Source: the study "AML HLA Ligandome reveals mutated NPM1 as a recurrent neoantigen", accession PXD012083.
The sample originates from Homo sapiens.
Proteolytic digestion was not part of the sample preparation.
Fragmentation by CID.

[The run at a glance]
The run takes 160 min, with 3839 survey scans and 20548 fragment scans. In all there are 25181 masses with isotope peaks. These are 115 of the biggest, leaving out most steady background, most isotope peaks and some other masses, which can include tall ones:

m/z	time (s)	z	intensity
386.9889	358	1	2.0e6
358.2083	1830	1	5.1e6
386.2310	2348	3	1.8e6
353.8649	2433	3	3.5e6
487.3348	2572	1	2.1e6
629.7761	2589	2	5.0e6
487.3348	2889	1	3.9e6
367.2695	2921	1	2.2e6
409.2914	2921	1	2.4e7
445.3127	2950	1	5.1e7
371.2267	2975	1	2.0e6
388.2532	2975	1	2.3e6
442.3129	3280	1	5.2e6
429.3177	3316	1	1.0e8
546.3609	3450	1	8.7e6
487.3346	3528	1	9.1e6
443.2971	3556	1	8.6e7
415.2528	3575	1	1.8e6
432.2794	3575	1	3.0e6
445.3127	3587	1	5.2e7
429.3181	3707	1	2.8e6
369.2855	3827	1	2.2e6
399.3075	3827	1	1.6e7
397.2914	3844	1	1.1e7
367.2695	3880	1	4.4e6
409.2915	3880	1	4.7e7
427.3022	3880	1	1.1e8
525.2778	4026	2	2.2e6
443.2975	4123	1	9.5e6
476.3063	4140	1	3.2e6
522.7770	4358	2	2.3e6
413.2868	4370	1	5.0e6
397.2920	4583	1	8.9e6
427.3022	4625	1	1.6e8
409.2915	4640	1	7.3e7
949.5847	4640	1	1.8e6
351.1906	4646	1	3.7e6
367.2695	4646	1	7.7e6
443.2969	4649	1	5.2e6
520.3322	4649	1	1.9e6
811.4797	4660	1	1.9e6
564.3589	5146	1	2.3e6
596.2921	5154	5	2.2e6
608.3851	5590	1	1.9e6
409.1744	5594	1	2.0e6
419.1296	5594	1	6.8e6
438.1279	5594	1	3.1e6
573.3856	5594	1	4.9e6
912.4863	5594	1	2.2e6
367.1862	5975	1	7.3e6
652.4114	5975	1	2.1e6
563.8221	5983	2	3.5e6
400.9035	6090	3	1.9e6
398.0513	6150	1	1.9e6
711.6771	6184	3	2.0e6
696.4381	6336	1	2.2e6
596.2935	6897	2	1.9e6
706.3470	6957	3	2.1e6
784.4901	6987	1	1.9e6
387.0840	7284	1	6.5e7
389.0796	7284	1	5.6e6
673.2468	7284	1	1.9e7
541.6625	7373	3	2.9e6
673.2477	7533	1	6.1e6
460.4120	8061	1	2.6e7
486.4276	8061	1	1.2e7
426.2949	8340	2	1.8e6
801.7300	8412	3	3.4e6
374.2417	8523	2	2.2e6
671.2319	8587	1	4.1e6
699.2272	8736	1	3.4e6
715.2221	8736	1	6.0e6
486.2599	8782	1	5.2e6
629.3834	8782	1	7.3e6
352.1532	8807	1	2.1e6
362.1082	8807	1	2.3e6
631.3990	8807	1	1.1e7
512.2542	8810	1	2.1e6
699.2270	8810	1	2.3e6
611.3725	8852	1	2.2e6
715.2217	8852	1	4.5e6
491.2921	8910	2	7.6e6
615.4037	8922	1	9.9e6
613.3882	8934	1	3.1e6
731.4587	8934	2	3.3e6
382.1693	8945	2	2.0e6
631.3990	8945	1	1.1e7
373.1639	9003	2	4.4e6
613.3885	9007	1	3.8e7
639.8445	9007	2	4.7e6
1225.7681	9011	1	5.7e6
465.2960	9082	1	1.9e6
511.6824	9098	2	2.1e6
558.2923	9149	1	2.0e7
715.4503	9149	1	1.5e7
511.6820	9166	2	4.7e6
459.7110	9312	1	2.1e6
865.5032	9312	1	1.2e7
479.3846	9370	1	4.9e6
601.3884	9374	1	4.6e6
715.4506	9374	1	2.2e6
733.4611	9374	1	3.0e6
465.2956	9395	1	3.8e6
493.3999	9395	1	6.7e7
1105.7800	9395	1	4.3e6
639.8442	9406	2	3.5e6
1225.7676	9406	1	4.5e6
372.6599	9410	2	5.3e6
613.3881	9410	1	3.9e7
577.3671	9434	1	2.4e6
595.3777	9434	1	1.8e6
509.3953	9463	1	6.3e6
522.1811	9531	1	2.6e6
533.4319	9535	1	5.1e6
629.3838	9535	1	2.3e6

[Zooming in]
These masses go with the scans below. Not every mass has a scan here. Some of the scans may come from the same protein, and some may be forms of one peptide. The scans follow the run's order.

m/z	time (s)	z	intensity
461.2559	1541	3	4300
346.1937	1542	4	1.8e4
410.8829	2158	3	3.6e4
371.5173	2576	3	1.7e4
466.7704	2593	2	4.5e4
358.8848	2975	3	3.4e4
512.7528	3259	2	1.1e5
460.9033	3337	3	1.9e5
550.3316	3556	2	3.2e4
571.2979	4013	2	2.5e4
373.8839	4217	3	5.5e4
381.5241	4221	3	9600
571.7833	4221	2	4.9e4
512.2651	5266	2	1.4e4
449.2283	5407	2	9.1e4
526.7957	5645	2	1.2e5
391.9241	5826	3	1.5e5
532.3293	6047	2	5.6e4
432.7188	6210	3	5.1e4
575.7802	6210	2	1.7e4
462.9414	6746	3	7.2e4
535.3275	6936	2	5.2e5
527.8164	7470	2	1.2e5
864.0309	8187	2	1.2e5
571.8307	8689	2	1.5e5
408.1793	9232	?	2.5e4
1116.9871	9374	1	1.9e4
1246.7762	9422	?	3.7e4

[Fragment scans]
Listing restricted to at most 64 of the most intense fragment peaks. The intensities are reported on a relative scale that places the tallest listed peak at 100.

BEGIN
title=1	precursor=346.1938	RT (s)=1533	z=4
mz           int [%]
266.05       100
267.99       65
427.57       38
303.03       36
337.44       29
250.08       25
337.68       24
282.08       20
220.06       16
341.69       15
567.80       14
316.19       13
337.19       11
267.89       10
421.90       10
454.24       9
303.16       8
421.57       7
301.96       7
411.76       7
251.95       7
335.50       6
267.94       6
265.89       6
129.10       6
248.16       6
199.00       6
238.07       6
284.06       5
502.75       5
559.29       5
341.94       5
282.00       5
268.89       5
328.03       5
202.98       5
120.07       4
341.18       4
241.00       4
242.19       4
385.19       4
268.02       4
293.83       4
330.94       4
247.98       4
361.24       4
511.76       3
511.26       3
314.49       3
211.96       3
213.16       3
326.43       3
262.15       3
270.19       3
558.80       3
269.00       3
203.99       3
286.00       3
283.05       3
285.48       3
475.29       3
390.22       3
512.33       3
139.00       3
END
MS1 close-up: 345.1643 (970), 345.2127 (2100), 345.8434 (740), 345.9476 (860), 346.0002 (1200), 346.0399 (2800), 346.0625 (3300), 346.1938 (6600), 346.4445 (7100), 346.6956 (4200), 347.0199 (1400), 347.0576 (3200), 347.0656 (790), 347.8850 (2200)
Likeliest peptide: RLNKHEENLKT (0.99)
Identified fragments: 341.69 [p-18^4], 567.80 [b9^2], 316.19 [b5-18^2], 454.24 [b7^2], 303.16 [b7^3], 421.57 [b10^3], 248.16 [y2], 502.75 [b8-17^2], 559.29 [b9-17^2], 341.94 [p-17^4], 120.07 [y1], 341.18 [b8^3], 361.24 [y3], 511.76 [b8^2 iso1], 511.26 [b8^2], 270.19 [b2], 558.80 [b9-18^2], 475.29 [y4], 512.33 [b4]

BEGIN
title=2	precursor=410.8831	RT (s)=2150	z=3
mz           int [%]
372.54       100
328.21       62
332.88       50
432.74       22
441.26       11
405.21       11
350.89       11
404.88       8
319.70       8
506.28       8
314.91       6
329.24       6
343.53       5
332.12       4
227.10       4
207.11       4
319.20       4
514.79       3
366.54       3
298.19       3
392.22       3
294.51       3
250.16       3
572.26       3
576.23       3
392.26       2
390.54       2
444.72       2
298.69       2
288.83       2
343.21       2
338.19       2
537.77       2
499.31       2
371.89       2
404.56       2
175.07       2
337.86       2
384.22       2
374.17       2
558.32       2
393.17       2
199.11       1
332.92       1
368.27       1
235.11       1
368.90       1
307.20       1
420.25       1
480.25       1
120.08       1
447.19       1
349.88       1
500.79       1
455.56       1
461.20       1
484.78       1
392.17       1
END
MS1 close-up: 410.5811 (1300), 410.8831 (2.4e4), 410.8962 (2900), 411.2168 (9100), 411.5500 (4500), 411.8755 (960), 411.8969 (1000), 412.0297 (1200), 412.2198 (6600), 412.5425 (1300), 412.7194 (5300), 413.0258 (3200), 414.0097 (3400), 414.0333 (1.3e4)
Likeliest peptide: DSFPERRAPR (0.99)
Identified fragments: 372.54 [y9^3], 328.21 [y5^2], 432.74 [y7-17^2], 441.26 [y7^2], 405.21 [p-17^3], 404.88 [p-18^3], 319.70 [y5-17^2], 506.28 [y8-17^2], 343.53 [y8^3], 332.12 [b3-18], 514.79 [y8^2], 294.51 [y7^3], 250.16 [y4^2], 576.23 [b5], 444.72 [b7^2], 343.21 [y3], 499.31 [y4], 175.07 [a2], 384.22 [y6-17^2], 374.17 [int(FPE)], 480.25 [b8^2], 120.08 [Imm-F], 447.19 [b4], 461.20 [int(SFPE)]

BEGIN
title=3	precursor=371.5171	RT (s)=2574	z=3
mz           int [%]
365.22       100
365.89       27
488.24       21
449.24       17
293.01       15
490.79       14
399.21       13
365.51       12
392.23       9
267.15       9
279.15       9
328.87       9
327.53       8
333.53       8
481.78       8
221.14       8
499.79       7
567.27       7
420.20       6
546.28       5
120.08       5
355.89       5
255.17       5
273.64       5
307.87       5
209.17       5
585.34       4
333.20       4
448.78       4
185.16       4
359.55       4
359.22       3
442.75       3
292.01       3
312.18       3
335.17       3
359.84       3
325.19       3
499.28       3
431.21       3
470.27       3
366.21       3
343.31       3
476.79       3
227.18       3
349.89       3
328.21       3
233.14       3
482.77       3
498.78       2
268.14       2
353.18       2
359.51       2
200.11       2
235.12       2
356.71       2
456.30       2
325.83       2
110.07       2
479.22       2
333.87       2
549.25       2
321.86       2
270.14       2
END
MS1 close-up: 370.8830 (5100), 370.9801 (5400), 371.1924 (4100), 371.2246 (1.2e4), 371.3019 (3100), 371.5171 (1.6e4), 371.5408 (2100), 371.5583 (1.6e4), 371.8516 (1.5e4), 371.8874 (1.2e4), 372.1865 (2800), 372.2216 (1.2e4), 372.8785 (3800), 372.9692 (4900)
Likeliest peptide: HPQGFFSHR (0.99)
Identified fragments: 488.24 [y8^2], 399.21 [y3], 365.51 [p-18^3], 567.27 [b5], 420.20 [b4], 546.28 [y4], 120.08 [Imm-F], 273.64 [y4^2], 312.18 [y2], 431.21 [y7-17^2], 200.11 [y3^2], 235.12 [b2], 325.83 [y8^3], 110.07 [Imm-H], 549.25 [b5-18]

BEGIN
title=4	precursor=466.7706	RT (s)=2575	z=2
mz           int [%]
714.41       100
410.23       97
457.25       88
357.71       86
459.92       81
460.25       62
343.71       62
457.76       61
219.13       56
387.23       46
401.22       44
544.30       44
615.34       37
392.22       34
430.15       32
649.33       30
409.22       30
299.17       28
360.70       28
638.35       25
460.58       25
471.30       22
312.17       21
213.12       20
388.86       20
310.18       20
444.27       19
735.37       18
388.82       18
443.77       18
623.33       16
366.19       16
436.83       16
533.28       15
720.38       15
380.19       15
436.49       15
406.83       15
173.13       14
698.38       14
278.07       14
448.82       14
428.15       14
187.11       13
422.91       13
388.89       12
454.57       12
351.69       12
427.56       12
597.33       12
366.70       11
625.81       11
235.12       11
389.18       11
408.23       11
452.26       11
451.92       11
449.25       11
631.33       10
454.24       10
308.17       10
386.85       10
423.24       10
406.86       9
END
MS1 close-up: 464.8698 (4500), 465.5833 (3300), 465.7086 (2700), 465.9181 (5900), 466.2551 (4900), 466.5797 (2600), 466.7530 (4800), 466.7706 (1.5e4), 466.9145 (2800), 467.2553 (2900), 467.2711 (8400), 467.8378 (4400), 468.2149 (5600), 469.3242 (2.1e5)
Likeliest peptide: MRQKAVSL (0.50)
Identified fragments: 714.41 [b6], 357.71 [b6^2], 457.76 [p-18^2], 219.13 [y2], 401.22 [b7^2], 544.30 [b4], 615.34 [b5], 392.22 [b7-18^2], 299.17 [b5-18^2], 597.33 [b5-18], 308.17 [b5^2]

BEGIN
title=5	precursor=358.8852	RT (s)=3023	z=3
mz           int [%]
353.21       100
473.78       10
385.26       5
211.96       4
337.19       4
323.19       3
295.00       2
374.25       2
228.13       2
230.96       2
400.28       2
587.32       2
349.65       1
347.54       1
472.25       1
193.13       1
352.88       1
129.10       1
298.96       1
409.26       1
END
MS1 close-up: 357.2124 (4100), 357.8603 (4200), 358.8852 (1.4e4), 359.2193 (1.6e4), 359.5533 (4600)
Likeliest peptide: KERLYPLR (0.90)
Identified fragments: 353.21 [p-17^3], 473.78 [y7^2], 385.26 [y3], 337.19 [b5-17^2], 193.13 [y3^2], 352.88 [p-18^3], 409.26 [y6^2]

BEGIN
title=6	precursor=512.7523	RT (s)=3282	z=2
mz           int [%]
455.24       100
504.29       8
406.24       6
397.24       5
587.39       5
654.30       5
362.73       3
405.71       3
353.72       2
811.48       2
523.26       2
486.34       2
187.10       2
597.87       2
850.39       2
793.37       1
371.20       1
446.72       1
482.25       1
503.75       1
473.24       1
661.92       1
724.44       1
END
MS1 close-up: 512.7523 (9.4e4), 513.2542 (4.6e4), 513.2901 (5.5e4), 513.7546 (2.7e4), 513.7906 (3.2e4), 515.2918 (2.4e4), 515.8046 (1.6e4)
Likeliest peptide: DVRMGGSFR (0.99)
Identified fragments: 455.24 [y8^2], 654.30 [y6], 405.71 [y7^2], 523.26 [y5], 850.39 [b8], 793.37 [y7-17], 371.20 [b3], 446.72 [y8-17^2], 503.75 [p-18^2]

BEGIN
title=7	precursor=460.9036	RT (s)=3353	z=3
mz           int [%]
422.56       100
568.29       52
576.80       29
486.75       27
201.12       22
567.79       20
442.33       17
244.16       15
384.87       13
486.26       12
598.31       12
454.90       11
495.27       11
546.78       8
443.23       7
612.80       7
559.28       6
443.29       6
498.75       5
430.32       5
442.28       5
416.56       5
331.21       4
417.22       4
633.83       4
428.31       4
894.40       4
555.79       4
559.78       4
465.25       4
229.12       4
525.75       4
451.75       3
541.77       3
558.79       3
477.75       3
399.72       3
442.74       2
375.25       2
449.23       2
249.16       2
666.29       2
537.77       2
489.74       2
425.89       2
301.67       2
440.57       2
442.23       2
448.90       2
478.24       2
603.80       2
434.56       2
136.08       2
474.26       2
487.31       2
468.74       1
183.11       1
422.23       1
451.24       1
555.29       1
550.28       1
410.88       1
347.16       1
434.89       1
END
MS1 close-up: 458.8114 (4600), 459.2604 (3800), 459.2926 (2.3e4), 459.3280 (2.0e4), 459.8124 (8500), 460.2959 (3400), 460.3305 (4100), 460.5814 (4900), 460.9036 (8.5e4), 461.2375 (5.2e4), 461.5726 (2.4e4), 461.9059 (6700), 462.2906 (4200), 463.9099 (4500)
Likeliest peptide: DLYSSGRDRVGR (0.99)
Identified fragments: 422.56 [y11^3], 568.29 [y10-17^2], 576.80 [y10^2], 486.75 [y9-17^2], 201.12 [a2], 567.79 [y10-18^2], 244.16 [y4^2], 384.87 [y10^3], 486.26 [y9-18^2], 454.90 [p-18^3], 495.27 [y9^2], 443.23 [y8-17^2], 331.21 [y3], 894.40 [b8], 229.12 [b2], 525.75 [b9^2], 451.75 [y8^2], 399.72 [y7-17^2], 442.74 [y8-18^2], 301.67 [y5^2], 603.80 [b11^2], 136.08 [Imm-Y], 487.31 [y4]

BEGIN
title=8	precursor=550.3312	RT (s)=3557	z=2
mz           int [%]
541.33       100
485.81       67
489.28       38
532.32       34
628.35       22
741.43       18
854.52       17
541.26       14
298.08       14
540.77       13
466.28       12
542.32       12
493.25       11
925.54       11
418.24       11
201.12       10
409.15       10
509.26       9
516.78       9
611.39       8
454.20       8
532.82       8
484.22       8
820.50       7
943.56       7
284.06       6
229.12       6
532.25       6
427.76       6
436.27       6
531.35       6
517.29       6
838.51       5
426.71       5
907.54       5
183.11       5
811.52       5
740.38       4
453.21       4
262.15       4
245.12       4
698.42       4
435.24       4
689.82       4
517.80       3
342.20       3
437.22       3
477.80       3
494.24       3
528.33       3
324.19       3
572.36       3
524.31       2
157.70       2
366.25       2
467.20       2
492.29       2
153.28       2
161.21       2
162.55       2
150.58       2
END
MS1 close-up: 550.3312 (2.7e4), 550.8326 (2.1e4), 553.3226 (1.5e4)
Likeliest peptide: EVLLRAGVSR (0.98)
Identified fragments: 541.33 [p-18^2], 485.81 [y9^2], 489.28 [y5], 628.35 [y6-17], 741.43 [y7-17], 854.52 [y8-17], 925.54 [b9], 418.24 [y4], 201.12 [a2], 611.39 [b5], 820.50 [b8-18], 229.12 [b2], 427.76 [y8-17^2], 436.27 [y8^2], 838.51 [b8], 907.54 [b9-18], 262.15 [y2], 245.12 [y2-17], 342.20 [b3], 324.19 [b3-18]

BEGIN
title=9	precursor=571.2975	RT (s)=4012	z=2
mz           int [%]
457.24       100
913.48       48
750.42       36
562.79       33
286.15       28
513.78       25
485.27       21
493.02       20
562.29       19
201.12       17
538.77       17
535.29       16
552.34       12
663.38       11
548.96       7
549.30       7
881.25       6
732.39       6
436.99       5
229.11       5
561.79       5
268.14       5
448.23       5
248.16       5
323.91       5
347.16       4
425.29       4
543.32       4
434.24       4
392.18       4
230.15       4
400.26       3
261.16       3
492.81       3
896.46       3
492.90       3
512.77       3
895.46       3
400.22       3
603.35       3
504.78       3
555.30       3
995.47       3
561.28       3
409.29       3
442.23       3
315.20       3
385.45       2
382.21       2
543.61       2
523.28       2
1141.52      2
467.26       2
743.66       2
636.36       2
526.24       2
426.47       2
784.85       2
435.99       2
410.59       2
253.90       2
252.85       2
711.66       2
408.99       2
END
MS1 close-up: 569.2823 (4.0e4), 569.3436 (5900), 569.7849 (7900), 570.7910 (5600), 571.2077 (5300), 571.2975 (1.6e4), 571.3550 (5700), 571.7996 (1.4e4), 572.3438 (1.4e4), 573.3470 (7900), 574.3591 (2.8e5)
Likeliest peptide: DIYSKTWTK (0.99)
Identified fragments: 457.24 [y7^2], 913.48 [y7], 750.42 [y6], 562.79 [p-17^2], 513.78 [y8^2], 562.29 [p-18^2], 535.29 [y4], 663.38 [y5], 732.39 [y6-18], 229.11 [b2], 448.23 [y7-18^2], 248.16 [y2], 434.24 [y3], 392.18 [b3], 230.15 [y2-18], 896.46 [y7-17], 895.46 [y7-18], 504.78 [y8-18^2], 995.47 [b8]

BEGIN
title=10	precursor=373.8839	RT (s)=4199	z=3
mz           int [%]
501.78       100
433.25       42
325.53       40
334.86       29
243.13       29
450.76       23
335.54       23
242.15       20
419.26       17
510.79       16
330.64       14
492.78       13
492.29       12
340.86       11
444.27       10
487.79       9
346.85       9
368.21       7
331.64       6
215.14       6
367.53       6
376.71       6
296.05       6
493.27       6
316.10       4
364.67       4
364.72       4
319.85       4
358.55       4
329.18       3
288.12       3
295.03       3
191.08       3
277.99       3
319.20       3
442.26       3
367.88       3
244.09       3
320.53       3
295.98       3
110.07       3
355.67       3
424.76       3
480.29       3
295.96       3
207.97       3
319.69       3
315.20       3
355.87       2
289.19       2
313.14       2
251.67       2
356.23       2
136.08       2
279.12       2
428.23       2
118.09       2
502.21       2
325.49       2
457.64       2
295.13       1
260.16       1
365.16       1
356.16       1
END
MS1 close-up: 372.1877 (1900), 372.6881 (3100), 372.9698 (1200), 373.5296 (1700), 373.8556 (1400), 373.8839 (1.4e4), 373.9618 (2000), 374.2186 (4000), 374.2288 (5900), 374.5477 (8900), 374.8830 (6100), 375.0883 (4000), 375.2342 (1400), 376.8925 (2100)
Likeliest peptide: DRLPRNIHV (0.95)
Identified fragments: 501.78 [b8^2], 433.25 [b7^2], 335.54 [y8^3], 368.21 [p-17^3], 376.71 [b6^2], 493.27 [b8-17^2], 367.88 [p-18^3], 110.07 [Imm-H], 424.76 [y7^2], 319.69 [b5^2], 118.09 [y1]

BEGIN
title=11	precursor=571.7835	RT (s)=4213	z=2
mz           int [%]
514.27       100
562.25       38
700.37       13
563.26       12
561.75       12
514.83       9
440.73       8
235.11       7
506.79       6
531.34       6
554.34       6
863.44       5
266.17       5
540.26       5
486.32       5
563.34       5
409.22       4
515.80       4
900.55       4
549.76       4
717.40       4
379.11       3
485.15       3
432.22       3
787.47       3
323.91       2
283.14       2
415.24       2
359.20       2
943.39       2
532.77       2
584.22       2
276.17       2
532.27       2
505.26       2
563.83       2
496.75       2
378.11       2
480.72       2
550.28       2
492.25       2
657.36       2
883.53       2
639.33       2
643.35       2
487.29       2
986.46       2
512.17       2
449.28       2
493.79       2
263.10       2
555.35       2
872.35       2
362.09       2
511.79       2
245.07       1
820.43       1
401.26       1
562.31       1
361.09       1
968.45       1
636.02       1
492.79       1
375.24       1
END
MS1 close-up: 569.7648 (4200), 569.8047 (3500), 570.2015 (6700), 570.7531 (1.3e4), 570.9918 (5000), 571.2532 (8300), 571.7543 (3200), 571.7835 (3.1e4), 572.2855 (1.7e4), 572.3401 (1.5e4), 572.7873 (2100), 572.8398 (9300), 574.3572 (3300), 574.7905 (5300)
Likeliest peptide: DFYGEVRTR (0.99)
Identified fragments: 514.27 [y8^2], 700.37 [y6-17], 563.26 [p-17^2], 440.73 [y7^2], 235.11 [a2], 531.34 [y4], 863.44 [y7-17], 266.17 [y4^2], 717.40 [y6], 432.22 [y7-17^2], 415.24 [y3-17], 359.20 [y6^2], 276.17 [y2], 505.26 [y8-18^2], 643.35 [y5-17], 263.10 [b2], 968.45 [b8]

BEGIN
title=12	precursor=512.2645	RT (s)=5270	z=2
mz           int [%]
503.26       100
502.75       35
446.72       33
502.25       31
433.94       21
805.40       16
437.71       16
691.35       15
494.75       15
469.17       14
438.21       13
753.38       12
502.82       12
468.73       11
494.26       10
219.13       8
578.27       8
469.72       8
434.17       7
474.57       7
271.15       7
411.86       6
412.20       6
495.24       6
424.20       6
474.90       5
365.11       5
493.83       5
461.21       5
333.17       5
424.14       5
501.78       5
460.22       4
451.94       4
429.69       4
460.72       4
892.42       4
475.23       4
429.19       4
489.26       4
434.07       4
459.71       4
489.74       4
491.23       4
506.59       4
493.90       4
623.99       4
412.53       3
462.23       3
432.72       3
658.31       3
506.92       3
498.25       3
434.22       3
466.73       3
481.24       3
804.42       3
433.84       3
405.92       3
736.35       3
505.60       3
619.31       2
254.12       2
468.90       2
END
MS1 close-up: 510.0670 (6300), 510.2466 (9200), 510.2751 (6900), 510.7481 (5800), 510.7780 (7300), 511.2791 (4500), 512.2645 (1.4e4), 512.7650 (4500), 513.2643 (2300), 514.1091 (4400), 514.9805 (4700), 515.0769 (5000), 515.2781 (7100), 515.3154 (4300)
Likeliest peptide: NRYGSLNSL (0.99)
Identified fragments: 503.26 [p-18^2], 446.72 [b8^2], 805.40 [b7], 437.71 [b8-18^2], 691.35 [b6], 438.21 [b8-17^2], 753.38 [y7], 219.13 [y2], 578.27 [b5], 271.15 [b2], 333.17 [y3], 892.42 [b8], 491.23 [b4], 434.22 [b3], 736.35 [y7-17], 254.12 [b2-17]

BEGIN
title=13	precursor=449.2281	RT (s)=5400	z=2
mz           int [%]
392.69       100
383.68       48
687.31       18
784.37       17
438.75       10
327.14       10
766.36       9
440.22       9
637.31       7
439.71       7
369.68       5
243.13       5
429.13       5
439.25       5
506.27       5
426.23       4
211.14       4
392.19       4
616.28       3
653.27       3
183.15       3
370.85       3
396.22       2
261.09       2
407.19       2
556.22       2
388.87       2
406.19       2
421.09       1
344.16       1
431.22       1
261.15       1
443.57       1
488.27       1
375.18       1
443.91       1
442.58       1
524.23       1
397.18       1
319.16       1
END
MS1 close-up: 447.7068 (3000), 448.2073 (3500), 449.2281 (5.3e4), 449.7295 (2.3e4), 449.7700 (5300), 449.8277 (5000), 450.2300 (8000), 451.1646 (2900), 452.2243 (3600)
Likeliest peptide: LPASHMEL (0.99)
Identified fragments: 392.69 [y7^2], 383.68 [b7^2], 687.31 [y6], 784.37 [y7], 766.36 [b7], 440.22 [p-18^2], 637.31 [b6], 243.13 [y2-18], 506.27 [b5], 211.14 [b2], 392.19 [y3], 616.28 [y5], 653.27 [int(PASHME)], 183.15 [a2], 261.09 [int(ME)], 344.16 [y6^2], 261.15 [y2], 488.27 [b5-18], 524.23 [int(PASHM)], 319.16 [b6^2]

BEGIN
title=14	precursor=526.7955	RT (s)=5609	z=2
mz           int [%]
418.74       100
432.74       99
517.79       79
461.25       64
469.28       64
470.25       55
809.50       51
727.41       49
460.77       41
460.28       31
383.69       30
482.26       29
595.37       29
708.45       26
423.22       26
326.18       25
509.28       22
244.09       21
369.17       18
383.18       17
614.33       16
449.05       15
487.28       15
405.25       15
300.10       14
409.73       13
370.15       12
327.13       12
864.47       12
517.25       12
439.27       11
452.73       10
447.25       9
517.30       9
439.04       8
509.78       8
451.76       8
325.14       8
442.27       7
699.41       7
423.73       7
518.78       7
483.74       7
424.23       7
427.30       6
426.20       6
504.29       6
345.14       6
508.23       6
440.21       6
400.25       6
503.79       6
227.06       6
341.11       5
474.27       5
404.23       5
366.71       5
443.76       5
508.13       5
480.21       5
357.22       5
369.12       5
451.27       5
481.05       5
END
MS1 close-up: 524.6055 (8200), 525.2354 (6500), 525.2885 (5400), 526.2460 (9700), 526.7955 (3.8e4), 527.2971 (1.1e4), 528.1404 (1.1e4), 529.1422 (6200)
Likeliest peptide: DQTIRIHGL (0.99)
Identified fragments: 432.74 [b7^2], 517.79 [p-18^2], 461.25 [b8^2], 469.28 [y8^2], 809.50 [y7], 727.41 [b6], 460.77 [y8-17^2], 460.28 [y8-18^2], 595.37 [y5], 708.45 [y6], 326.18 [y3], 244.09 [b2], 614.33 [b5], 405.25 [y7^2], 327.13 [b3-18], 864.47 [b7], 439.27 [y4], 452.73 [b8-17^2], 423.73 [b7-18^2], 424.23 [b7-17^2], 345.14 [b3], 440.21 [b4-18], 227.06 [b2-17]

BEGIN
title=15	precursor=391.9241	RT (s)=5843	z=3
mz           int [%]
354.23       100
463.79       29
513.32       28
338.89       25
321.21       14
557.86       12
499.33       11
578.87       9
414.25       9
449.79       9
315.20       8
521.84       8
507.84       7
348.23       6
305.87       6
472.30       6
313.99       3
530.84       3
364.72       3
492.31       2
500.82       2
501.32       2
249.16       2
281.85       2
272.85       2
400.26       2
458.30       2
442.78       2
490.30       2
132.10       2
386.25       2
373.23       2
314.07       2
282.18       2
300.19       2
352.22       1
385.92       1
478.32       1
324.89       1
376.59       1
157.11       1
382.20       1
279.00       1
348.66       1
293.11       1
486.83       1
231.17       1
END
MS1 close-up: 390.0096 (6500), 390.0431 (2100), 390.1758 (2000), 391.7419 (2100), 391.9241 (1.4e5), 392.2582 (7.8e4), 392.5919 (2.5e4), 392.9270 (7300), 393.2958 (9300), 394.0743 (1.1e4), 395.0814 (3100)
Likeliest peptide: RRYLRVVVL (0.99)
Identified fragments: 463.79 [b7-17^2], 513.32 [b8-17^2], 414.25 [b6-17^2], 521.84 [b8^2], 472.30 [b7^2], 364.72 [b5-17^2], 500.82 [y8-17^2], 132.10 [y1], 373.23 [b5^2], 385.92 [p-18^3], 157.11 [b2^2], 231.17 [y2]

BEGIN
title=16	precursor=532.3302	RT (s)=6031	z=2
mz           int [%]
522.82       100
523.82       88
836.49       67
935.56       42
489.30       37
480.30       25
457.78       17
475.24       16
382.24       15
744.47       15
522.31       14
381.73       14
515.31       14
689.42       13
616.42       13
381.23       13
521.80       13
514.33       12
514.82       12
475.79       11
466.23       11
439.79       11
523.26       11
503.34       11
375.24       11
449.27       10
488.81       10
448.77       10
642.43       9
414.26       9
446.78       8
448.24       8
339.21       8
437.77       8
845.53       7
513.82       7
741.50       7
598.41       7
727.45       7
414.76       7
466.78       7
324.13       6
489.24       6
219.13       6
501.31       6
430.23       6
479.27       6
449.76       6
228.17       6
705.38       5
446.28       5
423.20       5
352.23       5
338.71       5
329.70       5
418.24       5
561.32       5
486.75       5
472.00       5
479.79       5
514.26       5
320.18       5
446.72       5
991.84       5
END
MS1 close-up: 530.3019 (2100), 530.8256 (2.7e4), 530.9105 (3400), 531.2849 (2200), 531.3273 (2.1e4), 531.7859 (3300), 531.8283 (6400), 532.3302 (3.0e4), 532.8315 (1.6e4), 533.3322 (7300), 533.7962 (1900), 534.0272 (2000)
Likeliest peptide: KVFKLQTSL (0.99)
Identified fragments: 523.82 [p-17^2], 836.49 [y7], 935.56 [y8], 457.78 [b8-18^2], 744.47 [b6], 689.42 [y6], 616.42 [b5], 503.34 [b4], 375.24 [b3], 414.26 [b7-18^2], 448.24 [y4], 845.53 [b7], 598.41 [b5-18], 727.45 [b6-17], 414.76 [b7-17^2], 466.78 [b8^2], 219.13 [y2], 430.23 [y4-18], 228.17 [b2], 561.32 [y5], 320.18 [y3]

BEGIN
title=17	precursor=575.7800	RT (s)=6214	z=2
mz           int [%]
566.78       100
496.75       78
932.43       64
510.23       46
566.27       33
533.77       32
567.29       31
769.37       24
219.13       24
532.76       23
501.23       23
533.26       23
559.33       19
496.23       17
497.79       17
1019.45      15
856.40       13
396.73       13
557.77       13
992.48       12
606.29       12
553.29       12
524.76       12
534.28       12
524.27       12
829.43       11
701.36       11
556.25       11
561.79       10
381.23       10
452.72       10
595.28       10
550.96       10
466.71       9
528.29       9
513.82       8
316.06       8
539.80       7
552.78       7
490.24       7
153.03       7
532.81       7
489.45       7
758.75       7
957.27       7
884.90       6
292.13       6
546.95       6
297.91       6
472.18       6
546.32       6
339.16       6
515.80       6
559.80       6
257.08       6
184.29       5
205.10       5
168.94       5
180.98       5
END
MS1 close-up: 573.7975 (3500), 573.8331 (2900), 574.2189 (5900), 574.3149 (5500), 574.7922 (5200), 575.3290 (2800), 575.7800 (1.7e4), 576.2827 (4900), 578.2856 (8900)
Likeliest peptide: SAYQRYYSL (0.99)
Identified fragments: 566.78 [p-18^2], 496.75 [y7^2], 932.43 [b7], 510.23 [b8^2], 769.37 [b6], 219.13 [y2], 501.23 [b8-18^2], 1019.45 [b8], 992.48 [y7], 606.29 [b5], 829.43 [y6], 701.36 [y5], 466.71 [b7^2], 292.13 [int(YQ)]

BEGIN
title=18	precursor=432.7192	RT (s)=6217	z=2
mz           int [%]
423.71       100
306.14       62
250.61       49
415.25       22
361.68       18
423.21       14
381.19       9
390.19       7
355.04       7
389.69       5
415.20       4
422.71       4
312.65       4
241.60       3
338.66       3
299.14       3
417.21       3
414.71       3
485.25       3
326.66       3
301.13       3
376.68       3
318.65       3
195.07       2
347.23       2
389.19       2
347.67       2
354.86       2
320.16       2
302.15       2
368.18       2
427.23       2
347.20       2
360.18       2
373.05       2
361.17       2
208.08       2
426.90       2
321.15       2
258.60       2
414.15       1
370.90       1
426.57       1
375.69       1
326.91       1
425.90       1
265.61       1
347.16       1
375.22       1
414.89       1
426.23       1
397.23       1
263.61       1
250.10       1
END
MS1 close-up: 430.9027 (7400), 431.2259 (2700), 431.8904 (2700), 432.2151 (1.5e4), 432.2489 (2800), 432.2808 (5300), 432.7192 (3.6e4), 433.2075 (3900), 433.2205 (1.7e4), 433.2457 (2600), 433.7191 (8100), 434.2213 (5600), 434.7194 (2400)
Likeliest peptide: no reliable match

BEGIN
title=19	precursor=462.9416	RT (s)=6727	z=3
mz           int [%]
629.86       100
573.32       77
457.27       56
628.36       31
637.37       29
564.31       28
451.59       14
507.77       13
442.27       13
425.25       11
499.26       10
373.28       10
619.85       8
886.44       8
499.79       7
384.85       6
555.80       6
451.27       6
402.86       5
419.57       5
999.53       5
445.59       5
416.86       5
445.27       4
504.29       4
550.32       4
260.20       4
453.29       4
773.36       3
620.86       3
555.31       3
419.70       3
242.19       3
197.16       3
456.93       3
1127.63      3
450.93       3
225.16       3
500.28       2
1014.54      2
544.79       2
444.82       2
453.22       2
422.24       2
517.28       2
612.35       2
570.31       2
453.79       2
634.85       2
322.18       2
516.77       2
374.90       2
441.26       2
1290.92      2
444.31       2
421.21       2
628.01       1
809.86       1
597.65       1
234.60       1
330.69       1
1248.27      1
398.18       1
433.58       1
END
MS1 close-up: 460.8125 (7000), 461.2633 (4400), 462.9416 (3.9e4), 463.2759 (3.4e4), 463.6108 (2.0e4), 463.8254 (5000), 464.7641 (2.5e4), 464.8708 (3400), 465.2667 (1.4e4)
Likeliest peptide: KLFDRPQELKL (0.99)
Identified fragments: 629.86 [y10^2], 573.32 [y9^2], 457.27 [p-17^3], 628.36 [b10^2], 564.31 [b9^2], 507.77 [b8^2], 442.27 [y7^2], 499.26 [b8-17^2], 373.28 [y3], 619.85 [b10-17^2], 499.79 [y8^2], 555.80 [b9-17^2], 504.29 [b4], 260.20 [y2], 620.86 [y10-18^2], 555.31 [b9-18^2], 242.19 [b2], 1127.63 [b9], 225.16 [b2-17], 1014.54 [b8], 322.18 [b5-17^2], 330.69 [b5^2]

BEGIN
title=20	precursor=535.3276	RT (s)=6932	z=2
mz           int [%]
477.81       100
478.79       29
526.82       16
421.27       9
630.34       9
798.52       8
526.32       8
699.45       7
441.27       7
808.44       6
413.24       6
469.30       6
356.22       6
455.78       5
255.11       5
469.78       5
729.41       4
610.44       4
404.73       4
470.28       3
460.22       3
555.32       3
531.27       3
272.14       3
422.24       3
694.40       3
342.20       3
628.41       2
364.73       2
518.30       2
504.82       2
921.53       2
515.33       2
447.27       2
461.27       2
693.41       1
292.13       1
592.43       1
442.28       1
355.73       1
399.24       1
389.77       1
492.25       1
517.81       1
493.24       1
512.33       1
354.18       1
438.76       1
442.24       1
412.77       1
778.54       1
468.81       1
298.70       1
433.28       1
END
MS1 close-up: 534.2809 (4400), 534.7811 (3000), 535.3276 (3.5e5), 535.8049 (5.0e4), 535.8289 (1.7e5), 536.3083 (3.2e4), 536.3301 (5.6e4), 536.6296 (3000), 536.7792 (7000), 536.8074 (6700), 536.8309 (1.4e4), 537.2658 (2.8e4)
Likeliest peptide: DRVALRNLL (0.99)
Identified fragments: 477.81 [y8^2], 526.82 [p-17^2], 798.52 [y7], 526.32 [p-18^2], 699.45 [y6], 808.44 [b7-17], 413.24 [b7^2], 469.30 [y8-17^2], 356.22 [b6^2], 255.11 [b2-17], 469.78 [b8^2], 404.73 [b7-17^2], 555.32 [b5], 272.14 [b2], 694.40 [b6-17], 342.20 [y3-17], 628.41 [y5], 921.53 [b8-17], 515.33 [y4], 461.27 [b8-17^2], 693.41 [b6-18], 354.18 [b3-17], 442.24 [b4]

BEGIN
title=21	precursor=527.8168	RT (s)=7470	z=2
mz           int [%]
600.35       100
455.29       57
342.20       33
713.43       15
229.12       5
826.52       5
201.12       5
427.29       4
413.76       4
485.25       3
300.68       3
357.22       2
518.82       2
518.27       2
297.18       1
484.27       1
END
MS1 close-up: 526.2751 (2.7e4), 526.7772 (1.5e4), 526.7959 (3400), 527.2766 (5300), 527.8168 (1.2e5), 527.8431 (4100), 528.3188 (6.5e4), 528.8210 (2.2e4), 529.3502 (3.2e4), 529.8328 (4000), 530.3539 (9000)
Likeliest peptide: DLLIPLTNR (0.65); or DLILPTLRN (0.25)
Another sequence also explains some of the peaks.
Identified fragments under the best match: 600.35 [y5], 455.29 [b4], 342.20 [b3], 713.43 [y6], 229.12 [b2], 826.52 [y7], 201.12 [a2], 427.29 [a4], 413.76 [y7^2], 300.68 [y5^2], 357.22 [y6^2]

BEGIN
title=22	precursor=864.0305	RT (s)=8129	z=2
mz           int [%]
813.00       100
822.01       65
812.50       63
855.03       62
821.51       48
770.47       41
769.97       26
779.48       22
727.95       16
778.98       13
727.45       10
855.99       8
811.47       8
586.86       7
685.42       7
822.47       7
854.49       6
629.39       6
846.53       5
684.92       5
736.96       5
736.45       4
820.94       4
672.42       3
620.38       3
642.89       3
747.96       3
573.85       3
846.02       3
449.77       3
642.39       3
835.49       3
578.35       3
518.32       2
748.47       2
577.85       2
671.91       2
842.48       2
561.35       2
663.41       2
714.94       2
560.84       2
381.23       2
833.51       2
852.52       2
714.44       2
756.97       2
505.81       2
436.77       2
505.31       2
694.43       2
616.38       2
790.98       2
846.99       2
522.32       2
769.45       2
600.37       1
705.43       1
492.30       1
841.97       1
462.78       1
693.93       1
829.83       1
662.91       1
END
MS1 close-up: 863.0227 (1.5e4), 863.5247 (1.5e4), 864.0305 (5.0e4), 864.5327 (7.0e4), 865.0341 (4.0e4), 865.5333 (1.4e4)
Likeliest peptide: unidentified

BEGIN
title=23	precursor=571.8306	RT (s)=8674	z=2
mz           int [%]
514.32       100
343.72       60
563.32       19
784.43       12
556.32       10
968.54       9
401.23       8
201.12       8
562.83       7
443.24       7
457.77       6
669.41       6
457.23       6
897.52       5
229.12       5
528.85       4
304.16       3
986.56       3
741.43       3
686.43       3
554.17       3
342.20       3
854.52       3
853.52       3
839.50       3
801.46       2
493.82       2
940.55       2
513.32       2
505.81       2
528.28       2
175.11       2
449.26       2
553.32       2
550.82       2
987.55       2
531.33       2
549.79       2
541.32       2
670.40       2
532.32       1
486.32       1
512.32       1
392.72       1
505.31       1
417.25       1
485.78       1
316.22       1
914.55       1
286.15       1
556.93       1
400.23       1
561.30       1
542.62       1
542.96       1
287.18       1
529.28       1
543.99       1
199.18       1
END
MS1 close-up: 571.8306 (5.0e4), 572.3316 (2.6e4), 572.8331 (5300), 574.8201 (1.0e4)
Likeliest peptide: DLLDILRER (0.99)
Identified fragments: 514.32 [y8^2], 343.72 [y5^2], 563.32 [p-17^2], 784.43 [y6-17], 556.32 [y4-17], 968.54 [b8], 401.23 [y6^2], 201.12 [a2], 562.83 [p-18^2], 443.24 [y3-17], 457.77 [y7^2], 669.41 [y5-17], 457.23 [b4], 897.52 [y7-17], 229.12 [b2], 304.16 [y2], 686.43 [y5], 342.20 [b3], 839.50 [b7], 801.46 [y6], 940.55 [a8], 505.81 [y8-17^2], 449.26 [y7-17^2], 512.32 [int(ILRE)], 392.72 [y6-17^2], 505.31 [y8-18^2], 914.55 [y7], 286.15 [y2-18], 287.18 [y4^2]

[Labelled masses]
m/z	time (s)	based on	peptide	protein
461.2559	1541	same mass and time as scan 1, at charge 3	RLNKHEENLKT	RPL35
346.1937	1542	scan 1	RLNKHEENLKT	RPL35
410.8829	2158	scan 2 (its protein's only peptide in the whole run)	DSFPERRAPR	NELFE (rests on one peptide)
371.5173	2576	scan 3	HPQGFFSHR	THOC5
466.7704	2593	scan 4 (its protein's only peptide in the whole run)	MRQKAVSL (uncertain)	IFI6, if the peptide is right (rests on one peptide)
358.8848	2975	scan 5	KERLYPLR	RPL35
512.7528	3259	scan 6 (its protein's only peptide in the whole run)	DVRMGGSFR	NET1 (rests on one peptide)
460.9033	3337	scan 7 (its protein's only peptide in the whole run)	DLYSSGRDRVGR	RBMX (rests on one peptide)
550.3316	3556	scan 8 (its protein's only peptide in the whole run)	EVLLRAGVSR	GABPB1 (or a close relative) (rests on one peptide)
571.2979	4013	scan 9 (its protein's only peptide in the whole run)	DIYSKTWTK	GAN (rests on one peptide)
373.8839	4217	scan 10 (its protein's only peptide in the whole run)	DRLPRNIHV	TRANK1 (rests on one peptide)
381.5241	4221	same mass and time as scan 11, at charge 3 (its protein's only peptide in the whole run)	DFYGEVRTR	PTEN (rests on one peptide)
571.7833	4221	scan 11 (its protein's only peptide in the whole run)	DFYGEVRTR	PTEN (rests on one peptide)
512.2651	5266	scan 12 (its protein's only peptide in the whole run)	NRYGSLNSL	ARFGEF1 (rests on one peptide)
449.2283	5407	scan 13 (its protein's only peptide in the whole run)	LPASHMEL	MAN1B1 (rests on one peptide)
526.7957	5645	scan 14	DQTIRIHGL	SMU1
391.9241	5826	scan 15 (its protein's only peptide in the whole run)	RRYLRVVVL	GXYLT1 (rests on one peptide)
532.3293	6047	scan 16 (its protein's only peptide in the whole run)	KVFKLQTSL	TOP2A (rests on one peptide)
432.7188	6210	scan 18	unlabelled	-
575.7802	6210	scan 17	SAYQRYYSL	UTY (or a close relative)
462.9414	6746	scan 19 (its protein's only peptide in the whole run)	KLFDRPQELKL	DENND4C (rests on one peptide)
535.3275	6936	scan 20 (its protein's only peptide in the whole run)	DRVALRNLL	HLA-F (rests on one peptide)
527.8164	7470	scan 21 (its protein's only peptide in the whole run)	DLLIPLTNR (uncertain)	ASB3, if the peptide is right (rests on one peptide)
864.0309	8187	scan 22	unlabelled	-
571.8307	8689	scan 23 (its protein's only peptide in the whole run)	DLLDILRER	CFLAR (rests on one peptide)
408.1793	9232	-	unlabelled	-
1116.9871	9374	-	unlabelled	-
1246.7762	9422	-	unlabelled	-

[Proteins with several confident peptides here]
- Scans 1 and 5: 2 peptides of Large ribosomal subunit protein uL29 (RPL35, P42766). These scans cover residues 94-104 and 110-117 of its 123 residues.